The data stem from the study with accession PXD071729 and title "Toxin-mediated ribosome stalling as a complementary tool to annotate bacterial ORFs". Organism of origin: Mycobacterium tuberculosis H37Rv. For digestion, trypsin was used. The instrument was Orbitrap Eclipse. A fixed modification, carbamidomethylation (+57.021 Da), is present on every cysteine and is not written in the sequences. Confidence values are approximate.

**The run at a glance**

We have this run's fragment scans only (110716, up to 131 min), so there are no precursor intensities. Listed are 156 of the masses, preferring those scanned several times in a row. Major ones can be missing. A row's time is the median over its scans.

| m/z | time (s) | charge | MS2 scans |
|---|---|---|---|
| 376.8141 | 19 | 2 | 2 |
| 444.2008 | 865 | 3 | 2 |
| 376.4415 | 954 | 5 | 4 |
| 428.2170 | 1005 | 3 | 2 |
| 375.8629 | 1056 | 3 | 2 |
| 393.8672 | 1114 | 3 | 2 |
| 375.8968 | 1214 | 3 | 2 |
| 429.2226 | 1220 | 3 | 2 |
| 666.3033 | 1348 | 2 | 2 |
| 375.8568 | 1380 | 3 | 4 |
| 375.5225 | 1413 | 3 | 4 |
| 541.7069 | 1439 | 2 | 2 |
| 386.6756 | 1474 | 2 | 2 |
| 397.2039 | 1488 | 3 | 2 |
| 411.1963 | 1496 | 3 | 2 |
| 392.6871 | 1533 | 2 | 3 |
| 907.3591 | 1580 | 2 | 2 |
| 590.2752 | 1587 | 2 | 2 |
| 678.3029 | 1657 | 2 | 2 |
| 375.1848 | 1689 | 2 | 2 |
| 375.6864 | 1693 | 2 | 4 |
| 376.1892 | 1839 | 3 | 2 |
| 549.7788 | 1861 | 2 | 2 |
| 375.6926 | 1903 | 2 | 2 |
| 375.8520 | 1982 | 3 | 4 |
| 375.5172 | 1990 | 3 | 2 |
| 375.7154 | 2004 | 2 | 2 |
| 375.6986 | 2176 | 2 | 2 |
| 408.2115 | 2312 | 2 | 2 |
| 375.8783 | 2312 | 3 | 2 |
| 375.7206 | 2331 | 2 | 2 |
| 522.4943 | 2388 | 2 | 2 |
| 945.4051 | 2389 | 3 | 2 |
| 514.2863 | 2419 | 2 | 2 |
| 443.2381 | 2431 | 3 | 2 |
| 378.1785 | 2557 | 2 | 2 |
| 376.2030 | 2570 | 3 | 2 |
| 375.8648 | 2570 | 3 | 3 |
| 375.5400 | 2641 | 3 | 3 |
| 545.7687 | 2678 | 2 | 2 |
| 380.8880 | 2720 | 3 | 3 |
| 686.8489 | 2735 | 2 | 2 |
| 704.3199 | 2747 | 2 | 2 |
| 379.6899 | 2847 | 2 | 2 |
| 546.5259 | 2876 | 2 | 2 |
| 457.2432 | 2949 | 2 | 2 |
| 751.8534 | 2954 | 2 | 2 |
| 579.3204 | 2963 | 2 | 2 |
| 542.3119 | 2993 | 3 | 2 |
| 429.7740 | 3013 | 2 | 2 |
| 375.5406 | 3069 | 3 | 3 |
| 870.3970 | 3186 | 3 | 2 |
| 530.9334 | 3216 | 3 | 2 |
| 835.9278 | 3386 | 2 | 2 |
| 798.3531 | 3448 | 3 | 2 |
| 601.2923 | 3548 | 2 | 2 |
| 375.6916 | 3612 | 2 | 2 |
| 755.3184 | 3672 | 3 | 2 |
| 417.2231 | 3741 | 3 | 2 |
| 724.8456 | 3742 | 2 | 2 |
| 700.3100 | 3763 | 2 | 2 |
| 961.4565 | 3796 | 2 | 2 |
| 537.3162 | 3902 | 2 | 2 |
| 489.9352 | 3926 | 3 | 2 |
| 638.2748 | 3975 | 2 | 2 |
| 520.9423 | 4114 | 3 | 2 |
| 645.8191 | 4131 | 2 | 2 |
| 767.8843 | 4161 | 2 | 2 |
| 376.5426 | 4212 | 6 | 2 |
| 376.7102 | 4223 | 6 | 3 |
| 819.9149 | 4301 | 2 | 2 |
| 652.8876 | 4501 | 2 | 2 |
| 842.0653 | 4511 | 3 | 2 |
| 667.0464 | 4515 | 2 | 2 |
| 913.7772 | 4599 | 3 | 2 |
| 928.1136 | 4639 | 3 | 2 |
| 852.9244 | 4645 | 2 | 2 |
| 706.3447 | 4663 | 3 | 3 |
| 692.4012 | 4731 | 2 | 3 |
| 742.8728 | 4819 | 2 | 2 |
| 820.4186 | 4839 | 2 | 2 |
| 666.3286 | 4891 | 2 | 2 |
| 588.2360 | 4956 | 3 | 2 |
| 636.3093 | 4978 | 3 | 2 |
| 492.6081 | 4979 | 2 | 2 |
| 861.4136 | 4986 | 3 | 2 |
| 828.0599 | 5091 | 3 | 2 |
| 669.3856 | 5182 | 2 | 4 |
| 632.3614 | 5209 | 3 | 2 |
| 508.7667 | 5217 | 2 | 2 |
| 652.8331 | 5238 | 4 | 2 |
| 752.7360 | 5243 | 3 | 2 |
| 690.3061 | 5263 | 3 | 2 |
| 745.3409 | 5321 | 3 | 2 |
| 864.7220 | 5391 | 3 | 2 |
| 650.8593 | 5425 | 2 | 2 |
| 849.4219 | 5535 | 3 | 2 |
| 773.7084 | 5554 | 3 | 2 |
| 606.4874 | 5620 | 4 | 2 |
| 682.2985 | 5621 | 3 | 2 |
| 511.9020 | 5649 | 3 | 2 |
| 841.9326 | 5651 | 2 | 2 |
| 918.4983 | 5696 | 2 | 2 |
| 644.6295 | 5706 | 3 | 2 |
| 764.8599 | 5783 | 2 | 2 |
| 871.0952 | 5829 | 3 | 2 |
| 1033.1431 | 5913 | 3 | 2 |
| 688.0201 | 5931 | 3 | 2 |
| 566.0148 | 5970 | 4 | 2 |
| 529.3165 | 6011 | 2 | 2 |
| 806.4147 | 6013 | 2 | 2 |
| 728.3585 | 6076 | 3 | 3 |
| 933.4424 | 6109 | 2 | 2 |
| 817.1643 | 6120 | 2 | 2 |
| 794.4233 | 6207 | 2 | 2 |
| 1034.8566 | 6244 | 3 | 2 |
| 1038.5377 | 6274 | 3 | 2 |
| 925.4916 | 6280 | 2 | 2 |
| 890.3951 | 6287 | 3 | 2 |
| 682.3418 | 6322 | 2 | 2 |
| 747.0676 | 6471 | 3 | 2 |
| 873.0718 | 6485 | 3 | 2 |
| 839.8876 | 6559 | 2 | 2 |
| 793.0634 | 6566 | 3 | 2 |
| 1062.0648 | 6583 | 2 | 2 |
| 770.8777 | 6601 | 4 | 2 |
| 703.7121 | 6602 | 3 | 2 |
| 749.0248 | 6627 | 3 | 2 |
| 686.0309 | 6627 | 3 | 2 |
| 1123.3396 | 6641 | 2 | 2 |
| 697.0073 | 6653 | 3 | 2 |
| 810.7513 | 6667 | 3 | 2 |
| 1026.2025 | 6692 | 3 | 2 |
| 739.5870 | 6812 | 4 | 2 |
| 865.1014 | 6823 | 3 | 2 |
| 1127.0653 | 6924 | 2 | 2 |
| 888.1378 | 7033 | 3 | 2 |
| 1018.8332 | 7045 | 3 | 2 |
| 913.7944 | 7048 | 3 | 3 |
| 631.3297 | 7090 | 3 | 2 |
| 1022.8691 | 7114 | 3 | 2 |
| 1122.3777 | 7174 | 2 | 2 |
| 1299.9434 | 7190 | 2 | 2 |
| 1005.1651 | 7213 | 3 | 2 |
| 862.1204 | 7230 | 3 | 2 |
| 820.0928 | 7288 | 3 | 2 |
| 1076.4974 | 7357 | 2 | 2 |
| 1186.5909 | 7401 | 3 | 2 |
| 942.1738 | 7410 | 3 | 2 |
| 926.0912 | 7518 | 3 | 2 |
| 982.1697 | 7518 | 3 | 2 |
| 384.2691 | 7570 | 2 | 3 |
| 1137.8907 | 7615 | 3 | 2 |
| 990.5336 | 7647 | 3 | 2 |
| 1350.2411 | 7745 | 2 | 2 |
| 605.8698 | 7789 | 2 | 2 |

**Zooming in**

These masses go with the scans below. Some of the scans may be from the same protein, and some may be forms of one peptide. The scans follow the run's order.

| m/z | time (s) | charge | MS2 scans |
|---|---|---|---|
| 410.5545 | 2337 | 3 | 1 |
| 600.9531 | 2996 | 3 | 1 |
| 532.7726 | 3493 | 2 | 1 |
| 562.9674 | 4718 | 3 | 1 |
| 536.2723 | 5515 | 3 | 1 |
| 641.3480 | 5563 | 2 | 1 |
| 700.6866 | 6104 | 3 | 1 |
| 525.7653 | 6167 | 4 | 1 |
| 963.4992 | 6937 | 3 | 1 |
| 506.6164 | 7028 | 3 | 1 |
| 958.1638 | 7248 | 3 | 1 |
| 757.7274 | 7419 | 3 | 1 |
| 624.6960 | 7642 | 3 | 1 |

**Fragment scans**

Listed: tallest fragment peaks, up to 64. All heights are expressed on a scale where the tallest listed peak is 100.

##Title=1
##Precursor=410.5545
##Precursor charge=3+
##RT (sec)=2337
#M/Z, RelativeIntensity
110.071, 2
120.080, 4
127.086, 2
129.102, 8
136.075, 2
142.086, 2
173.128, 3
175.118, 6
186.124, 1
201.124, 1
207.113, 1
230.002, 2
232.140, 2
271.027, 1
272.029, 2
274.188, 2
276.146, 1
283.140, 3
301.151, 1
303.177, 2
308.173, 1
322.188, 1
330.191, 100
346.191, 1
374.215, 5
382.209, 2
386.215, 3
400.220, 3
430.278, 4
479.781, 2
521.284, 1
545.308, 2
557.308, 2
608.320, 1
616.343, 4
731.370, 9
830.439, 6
Peak identities:
- 175.118: y1
- 232.140: y2
- 430.278: y4
- 545.308: y5
- 616.343: y6
- 731.370: y7
- 830.439: y8
- 400.220: b4
- 382.209: b4-H2O
Matches:
- VN[+0.9840]GKVDADVVGR, 0.90

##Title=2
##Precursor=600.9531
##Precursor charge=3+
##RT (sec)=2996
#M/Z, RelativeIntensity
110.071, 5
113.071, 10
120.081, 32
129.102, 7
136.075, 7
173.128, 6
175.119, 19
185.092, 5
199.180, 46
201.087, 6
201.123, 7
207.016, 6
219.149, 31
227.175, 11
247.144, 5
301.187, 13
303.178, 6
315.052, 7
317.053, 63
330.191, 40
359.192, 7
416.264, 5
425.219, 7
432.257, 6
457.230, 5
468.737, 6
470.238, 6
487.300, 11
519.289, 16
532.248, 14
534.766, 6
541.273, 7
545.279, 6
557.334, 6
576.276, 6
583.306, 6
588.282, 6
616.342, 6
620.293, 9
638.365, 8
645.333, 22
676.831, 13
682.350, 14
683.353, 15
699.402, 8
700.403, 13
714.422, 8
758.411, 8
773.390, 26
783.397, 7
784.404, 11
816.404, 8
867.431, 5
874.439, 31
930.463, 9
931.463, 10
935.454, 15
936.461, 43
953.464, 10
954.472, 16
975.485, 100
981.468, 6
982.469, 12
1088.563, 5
Peak identities: none made
Matches: unassigned
Seems to contain ions of: LITTQLNNER, 2+, precursor 601.33. Ions: y1 175.119, b2 227.175, y4 532.248, y5 645.333, y6 773.390, y7 874.439, y8 975.485, y9 1088.563

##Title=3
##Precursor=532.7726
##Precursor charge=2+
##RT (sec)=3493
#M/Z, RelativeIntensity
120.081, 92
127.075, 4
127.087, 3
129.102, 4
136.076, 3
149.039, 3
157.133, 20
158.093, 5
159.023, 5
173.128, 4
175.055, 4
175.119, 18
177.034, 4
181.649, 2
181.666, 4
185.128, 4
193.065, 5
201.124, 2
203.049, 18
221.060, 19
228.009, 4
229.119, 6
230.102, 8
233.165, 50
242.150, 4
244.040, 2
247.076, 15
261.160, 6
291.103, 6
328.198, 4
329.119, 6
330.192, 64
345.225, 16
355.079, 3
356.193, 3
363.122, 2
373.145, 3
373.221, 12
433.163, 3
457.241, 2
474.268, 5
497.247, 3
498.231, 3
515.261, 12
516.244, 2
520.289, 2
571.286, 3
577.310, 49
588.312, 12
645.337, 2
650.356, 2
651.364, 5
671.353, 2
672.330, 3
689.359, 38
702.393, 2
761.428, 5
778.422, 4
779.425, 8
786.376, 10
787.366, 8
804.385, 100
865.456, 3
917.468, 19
Peak identities:
- 175.119: y1
- 345.225: y3
- 474.268: y4
- 588.312: y5
- 689.359: y6
- 804.385: y7
- 917.468: y8
- 261.160: b2
- 158.093: y1-NH3
- 328.198: y3-NH3
- 457.241: y4-NH3
- 571.286: y5-NH3
- 671.353: y6-H2O
- 672.330: y6-NH3
- 786.376: y7-H2O
- 787.366: y7-NH3
- 233.165: a2
- 201.124: internal LD-CO
- 229.119: internal LD
- 120.081: imm. F
Matches:
- FLDTNEGLR, 0.99

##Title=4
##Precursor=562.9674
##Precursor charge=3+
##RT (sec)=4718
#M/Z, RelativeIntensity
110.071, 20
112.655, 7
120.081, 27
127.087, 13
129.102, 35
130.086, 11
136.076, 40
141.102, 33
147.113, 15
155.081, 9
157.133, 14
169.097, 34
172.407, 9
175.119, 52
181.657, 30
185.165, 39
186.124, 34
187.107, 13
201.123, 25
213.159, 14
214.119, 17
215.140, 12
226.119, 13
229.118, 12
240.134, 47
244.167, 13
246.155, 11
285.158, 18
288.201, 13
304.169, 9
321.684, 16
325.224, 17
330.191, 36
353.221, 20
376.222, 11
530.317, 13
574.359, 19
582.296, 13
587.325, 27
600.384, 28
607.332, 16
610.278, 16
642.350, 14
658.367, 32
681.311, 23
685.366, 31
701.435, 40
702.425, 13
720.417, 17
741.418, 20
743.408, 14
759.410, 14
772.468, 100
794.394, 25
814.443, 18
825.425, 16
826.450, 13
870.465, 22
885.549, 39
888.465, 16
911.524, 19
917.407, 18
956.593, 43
Peak identities:
- 175.119: y1
- 288.201: y2
- 642.350: y6
- 321.684: y6^2+
- 743.408: y7
- 814.443: y8
- 587.325: b6
- 658.367: b7
Matches:
- MATLVAASGAATPADAIR, 0.90

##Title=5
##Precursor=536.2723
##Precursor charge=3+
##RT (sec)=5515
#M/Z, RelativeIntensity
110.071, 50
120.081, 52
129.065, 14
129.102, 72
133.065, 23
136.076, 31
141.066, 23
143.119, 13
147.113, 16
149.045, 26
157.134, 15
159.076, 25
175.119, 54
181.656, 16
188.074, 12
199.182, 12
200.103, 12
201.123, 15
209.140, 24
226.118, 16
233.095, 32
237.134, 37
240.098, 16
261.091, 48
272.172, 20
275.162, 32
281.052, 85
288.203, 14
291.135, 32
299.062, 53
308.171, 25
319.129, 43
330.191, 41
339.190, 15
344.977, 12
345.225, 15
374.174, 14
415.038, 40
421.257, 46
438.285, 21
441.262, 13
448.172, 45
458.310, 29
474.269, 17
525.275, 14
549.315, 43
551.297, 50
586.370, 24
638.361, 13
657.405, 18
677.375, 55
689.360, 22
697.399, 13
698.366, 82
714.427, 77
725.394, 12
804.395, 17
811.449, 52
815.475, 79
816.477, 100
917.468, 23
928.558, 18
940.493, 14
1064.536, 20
Against scan 3, this peptide measures about 542.26 Da heavier. Shared peaks include that scan's y1, y3, y4, y6, y7 and y8.
Peak identities:
- 175.119: y1
- 288.203: y2
- 345.225: y3
- 474.269: y4
- 689.360: y6
- 804.395: y7
- 917.468: y8
- 1064.536: y9
- 525.275: b5-H2O
- 159.076: a2
- 120.081: imm. F
Matches:
- ADLDKFLDTNEGLR, 0.90
Apparently also in the isolation window: HVALQQLTGAQAVIR, 3+, precursor 535.65. Ions: b2 237.134, b3 308.171, b4 421.257, y4 458.310, b5 549.315, y5 586.370, y6 657.405, b6 677.375, y7 714.427, y8 815.475, y9 928.558

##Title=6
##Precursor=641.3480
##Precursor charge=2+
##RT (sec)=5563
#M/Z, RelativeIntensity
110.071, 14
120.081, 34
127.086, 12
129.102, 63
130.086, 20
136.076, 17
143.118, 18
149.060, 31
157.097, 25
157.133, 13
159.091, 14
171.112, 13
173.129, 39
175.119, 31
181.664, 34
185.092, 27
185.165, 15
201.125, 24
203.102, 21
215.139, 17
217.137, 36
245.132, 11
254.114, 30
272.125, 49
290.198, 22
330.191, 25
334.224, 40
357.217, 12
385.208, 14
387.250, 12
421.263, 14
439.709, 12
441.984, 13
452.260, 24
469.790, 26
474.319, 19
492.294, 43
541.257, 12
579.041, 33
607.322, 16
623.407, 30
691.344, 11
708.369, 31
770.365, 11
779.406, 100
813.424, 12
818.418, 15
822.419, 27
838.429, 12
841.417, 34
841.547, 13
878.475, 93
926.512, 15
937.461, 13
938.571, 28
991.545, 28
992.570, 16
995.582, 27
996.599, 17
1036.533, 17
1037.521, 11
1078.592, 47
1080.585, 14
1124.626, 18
Peak identities: none made
Matches: unidentified
Seems to contain ions of: TTSIVATDLFGR, 2+, precursor 640.85. Ions: y1 175.119, b2 203.102, y4 492.294, y5 607.322, y6 708.369, y7 779.406, y8 878.475, y10 1078.592

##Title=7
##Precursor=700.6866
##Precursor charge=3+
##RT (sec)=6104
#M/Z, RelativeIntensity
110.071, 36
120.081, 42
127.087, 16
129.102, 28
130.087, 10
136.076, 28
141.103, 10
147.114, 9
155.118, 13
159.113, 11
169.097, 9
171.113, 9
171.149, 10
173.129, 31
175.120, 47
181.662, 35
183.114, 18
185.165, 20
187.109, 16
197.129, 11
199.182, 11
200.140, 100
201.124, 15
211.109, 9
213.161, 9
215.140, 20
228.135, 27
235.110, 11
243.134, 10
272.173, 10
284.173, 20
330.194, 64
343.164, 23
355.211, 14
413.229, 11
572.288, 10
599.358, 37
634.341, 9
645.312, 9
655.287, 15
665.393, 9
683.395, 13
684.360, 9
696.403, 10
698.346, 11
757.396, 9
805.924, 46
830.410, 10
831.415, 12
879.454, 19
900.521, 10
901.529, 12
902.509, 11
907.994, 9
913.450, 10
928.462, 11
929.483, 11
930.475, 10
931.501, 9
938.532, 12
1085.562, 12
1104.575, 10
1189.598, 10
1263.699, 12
Peak identities:
- 147.114: y1
- 284.173: y2
- 355.211: y3
- 696.403: y6
- 938.532: y8
- 1263.699: y11
- 757.396: y13^2+
- 805.924: y14^2+
- 879.454: y15^2+
- 228.135: b2
- 343.164: b3
- 129.102: y1-H2O
- 130.087: y1-NH3
- 928.462: y16-NH3^2+
- 211.109: b2-NH3
- 200.140: a2
- 110.071: imm. H
- 120.081: imm. F
- 136.076: imm. Y
Matches:
- NIDFPSYTSHELVEIAHK, 0.99

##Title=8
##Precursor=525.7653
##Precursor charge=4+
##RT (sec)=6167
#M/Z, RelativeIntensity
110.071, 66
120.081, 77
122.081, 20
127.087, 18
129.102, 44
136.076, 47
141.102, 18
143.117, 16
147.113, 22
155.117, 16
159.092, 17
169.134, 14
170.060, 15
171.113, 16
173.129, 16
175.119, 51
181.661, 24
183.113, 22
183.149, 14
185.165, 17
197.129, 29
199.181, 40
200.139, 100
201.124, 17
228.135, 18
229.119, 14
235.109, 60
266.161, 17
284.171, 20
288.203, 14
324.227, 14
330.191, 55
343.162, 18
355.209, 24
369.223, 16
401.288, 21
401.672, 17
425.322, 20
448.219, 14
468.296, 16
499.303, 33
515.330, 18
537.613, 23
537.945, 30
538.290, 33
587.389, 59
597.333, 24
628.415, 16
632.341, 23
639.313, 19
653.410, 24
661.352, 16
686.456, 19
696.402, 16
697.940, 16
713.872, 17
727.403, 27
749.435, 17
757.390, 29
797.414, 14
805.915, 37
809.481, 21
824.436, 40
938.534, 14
The same neutral mass as scan 7, at another charge. The peaks in common include scan 7's b3, y1, y2, y3, y6, y8, y13^2+ and y14^2+.
Peak identities:
- 147.113: y1
- 284.171: y2
- 355.209: y3
- 468.296: y4
- 597.333: y5
- 696.402: y6
- 809.481: y7
- 938.534: y8
- 632.341: y11^2+
- 713.872: y12^2+
- 757.390: y13^2+
- 805.915: y14^2+
- 537.613: y14^3+
- 228.135: b2
- 343.162: b3
- 129.102: y1-H2O
- 266.161: y2-H2O
- 200.139: a2
- 110.071: imm. H
- 120.081: imm. F
- 136.076: imm. Y
- 537.945: y14^3+ M+1
Matches:
- NIDFPSYTSHELVEIAHK, 0.99

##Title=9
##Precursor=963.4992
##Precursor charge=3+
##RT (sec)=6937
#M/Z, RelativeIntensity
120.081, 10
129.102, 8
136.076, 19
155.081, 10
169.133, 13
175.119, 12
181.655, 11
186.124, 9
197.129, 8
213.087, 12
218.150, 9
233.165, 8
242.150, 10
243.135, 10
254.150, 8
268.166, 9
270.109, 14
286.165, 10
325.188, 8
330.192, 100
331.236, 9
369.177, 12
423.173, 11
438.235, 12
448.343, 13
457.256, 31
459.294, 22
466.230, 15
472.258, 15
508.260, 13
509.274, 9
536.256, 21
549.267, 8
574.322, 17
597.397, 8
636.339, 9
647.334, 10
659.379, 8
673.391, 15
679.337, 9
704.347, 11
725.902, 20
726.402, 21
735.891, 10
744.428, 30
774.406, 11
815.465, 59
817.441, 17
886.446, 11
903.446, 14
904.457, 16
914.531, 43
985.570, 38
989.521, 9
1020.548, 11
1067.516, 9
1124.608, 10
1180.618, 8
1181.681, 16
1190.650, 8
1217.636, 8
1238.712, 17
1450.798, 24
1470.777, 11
Peak identities:
- 218.150: y2
- 331.236: y3
- 459.294: y5
- 574.322: y6
- 673.391: y7
- 744.428: y8
- 815.465: y9
- 914.531: y10
- 985.570: y11
- 1181.681: y13
- 1238.712: y14
- 1450.798: y16
- 725.902: y16^2+
- 536.256: b5
- 704.347: b7
- 904.457: b9
- 1067.516: b10
- 1180.618: b11
- 129.102: y1-H2O
- 254.150: b3-CH4SO
- 472.258: b5-CH4SO
- 886.446: b9-H2O
- 508.260: a5
- 155.081: internal GP
- 169.133: internal PV-CO
- 197.129: internal PV
- 213.087: internal PD
- 242.150: internal AVA
- 243.135: internal LE
- 268.166: internal PVA
- 270.109: internal PDG
- 325.188: internal GPVA
- 369.177: internal DGPV
- 423.173: internal GM[+15.9949]FA
- 466.230: internal PDGPV
- 120.081: imm. F
- 136.076: imm. Y
- 726.402: y16^2+ M+1
Matches:
- LGM[+15.9949]FAPALSYLEEPDGPVAVAAVDGALAK, 0.99

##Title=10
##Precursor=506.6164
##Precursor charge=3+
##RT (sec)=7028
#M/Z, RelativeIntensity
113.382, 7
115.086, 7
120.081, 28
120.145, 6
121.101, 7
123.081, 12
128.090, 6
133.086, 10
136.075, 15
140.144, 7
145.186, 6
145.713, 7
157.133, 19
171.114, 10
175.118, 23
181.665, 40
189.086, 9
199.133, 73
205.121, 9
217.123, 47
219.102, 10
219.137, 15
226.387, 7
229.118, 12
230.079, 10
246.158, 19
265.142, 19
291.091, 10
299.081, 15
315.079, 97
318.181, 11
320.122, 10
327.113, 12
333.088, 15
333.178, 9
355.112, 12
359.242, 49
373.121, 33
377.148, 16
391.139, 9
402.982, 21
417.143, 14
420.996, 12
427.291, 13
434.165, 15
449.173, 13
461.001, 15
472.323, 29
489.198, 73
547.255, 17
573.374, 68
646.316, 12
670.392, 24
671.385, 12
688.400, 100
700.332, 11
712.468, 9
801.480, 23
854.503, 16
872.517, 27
Peak identities:
- 175.118: y1
- 246.158: y2
- 359.242: y3
- 472.323: y4
- 573.374: y5
- 688.400: y6
- 801.480: y7
- 872.517: y8
- 230.079: b2
- 377.148: b3
- 434.165: b4
- 547.255: b5
- 646.316: b6
- 670.392: y6-H2O
- 671.385: y6-NH3
- 854.503: y8-H2O
- 417.143: b4-NH3
- 700.332: b7-NH3
- 171.114: internal GL
- 229.118: internal ID
- 318.181: internal FGL
- 320.122: internal DFG
- 120.081: imm. F
Matches:
- NDFGLVAIDTLLAR, 0.99

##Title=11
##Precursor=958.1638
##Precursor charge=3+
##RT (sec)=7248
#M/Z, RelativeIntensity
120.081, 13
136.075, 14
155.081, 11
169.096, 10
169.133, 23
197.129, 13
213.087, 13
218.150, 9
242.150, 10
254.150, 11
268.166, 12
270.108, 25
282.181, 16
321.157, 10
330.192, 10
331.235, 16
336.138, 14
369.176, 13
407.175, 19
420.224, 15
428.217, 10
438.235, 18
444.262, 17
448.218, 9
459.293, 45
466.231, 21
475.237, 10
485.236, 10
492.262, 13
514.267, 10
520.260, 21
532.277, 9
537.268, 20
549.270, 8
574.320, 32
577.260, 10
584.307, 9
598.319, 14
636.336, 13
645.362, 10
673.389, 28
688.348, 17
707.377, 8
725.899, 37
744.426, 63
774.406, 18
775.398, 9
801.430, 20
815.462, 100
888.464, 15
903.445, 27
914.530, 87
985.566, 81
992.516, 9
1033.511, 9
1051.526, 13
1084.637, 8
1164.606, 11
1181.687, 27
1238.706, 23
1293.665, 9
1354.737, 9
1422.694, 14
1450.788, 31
Relative to scan 9, the neutral mass is about 16.01 Da lighter. Recurring here: that scan's y8, y9, y10, y11, y13, y14, y16 and y16^2+. Shifted by that mass: scan 9's b5 to 520.260, b7 to 688.348, b9 to 888.464, b10 to 1051.526, b11 to 1164.606.
Peak identities:
- 218.150: y2
- 331.235: y3
- 459.293: y5
- 574.320: y6
- 673.389: y7
- 744.426: y8
- 815.462: y9
- 914.530: y10
- 985.566: y11
- 1084.637: y12
- 1181.687: y13
- 1238.706: y14
- 1450.788: y16
- 725.899: y16^2+
- 520.260: b5
- 688.348: b7
- 801.430: b8
- 888.464: b9
- 1051.526: b10
- 1164.606: b11
- 1293.665: b12
- 1422.694: b13
- 1033.511: b10-H2O
- 492.262: a5
- 155.081: internal GP
- 169.096: internal AP
- 169.133: internal PV-CO
- 197.129: internal PV
- 213.087: internal PD
- 242.150: internal AVA
- 254.150: internal GPV
- 268.166: internal PVA
- 270.108: internal PDG
- 282.181: internal PAL
- 336.138: internal GMF
- 369.176: internal DGPV
- 407.175: internal GMFA
- 466.231: internal PDGPV
- 532.277: internal PALSY
- 537.268: internal PDGPVA
- 645.362: internal PALSYL
- 120.081: imm. F
- 136.075: imm. Y
Matches:
- LGMFAPALSYLEEPDGPVAVAAVDGALAK, 0.99

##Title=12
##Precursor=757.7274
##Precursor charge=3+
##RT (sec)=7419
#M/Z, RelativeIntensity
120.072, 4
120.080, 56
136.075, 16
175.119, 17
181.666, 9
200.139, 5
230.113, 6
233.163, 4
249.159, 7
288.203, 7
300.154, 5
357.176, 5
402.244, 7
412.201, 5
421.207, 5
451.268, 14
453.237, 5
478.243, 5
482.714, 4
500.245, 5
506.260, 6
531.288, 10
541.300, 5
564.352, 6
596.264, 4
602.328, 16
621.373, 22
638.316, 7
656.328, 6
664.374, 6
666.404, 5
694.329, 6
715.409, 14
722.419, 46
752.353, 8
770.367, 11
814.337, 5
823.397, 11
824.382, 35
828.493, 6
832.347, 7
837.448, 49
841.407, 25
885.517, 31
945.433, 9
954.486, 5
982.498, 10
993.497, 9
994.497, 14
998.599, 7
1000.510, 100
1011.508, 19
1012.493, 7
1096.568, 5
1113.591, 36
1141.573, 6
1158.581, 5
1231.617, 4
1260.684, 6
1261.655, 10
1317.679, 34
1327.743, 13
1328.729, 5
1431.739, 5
Peak identities:
- 175.119: y1
- 288.203: y2
- 451.268: y3
- 564.352: y4
- 621.373: y5
- 722.419: y6
- 837.448: y7
- 1000.510: y8
- 1113.591: y9
- 1317.679: y11
- 357.176: b3
- 541.300: b5
- 656.328: b6
- 770.367: b7
- 841.407: b8
- 954.486: b9
- 1011.508: b10
- 1158.581: b11
- 982.498: y8-H2O
- 1096.568: y9-NH3
- 453.237: b4-NH3
- 638.316: b6-H2O
- 752.353: b7-H2O
- 823.397: b8-H2O
- 824.382: b8-NH3
- 993.497: b10-H2O
- 994.497: b10-NH3
- 200.139: a2
- 300.154: internal LAD
- 120.080: imm. F
- 136.075: imm. Y
Matches:
- QVELADNALGFLYDTGLYLR, 0.99

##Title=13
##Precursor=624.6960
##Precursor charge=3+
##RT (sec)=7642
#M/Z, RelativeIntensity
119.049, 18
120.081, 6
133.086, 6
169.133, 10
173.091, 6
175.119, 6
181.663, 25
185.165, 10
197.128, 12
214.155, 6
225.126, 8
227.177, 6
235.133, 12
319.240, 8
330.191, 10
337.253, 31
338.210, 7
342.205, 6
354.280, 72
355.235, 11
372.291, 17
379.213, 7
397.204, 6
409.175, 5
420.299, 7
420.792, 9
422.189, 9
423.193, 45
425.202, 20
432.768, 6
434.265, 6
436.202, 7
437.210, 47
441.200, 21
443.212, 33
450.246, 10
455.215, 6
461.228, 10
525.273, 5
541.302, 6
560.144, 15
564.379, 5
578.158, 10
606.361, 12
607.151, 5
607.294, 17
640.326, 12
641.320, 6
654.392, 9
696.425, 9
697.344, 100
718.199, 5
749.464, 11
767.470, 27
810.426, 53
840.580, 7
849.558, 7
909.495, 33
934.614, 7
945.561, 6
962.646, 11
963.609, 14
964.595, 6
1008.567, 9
Peak identities:
- 175.119: y1
- 379.213: y3
- 450.246: y4
- 640.326: y5
- 697.344: y6
- 810.426: y7
- 909.495: y8
- 1008.567: y9
- 355.235: b3
- 696.425: b6
- 767.470: b7
- 397.204: y7-NH3^2+
- 225.126: b2-NH3
- 338.210: b3-NH3
- 564.379: b5-NH3
- 749.464: b7-H2O
- 214.155: a2
- 342.205: internal LLD
- 120.081: imm. F
Matches:
- QLILLDAPVVLGW[+3.9949]AGFR, 0.90

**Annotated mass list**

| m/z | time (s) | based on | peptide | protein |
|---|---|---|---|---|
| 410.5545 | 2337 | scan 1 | VN[+0.9840]GKVDADVVGR | eccA3 |
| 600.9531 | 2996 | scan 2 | unknown | - |
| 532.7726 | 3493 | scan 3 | FLDTNEGLR | eccA3 |
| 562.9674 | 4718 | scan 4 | MATLVAASGAATPADAIR | Probable transcriptional regulatory protein (O53623) |
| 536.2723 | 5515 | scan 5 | ADLDKFLDTNEGLR | eccA3 |
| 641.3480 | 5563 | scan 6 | unknown | - |
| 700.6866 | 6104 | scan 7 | NIDFPSYTSHELVEIAHK | eccA3 |
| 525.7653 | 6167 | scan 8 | NIDFPSYTSHELVEIAHK | eccA3 |
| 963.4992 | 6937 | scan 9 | LGM[+15.9949]FAPALSYLEEPDGPVAVAAVDGALAK | eccA3 |
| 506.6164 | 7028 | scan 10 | NDFGLVAIDTLLAR | eccA3 |
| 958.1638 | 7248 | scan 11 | LGMFAPALSYLEEPDGPVAVAAVDGALAK | eccA3 |
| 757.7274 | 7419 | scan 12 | QVELADNALGFLYDTGLYLR | eccA3 |
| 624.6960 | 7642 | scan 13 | QLILLDAPVVLGW[+3.9949]AGFR | Probable transcriptional regulatory protein (O53623) |

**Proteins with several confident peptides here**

- Scans 1, 3, 5, 7, 8, 9, 10, 11 and 12: 7 peptides of ESX-3 secretion system protein EccA3 (eccA3, P9WPI3). These scans cover residues 29-40, 112-131, 226-254, 460-473, 490-503 and 509-526 of its 631 residues.
- Scans 4 and 13: 2 peptides of Probable transcriptional regulatory protein (Rv0078, O53623). These scans cover residues 77-94 and 111-127 of its 201 residues.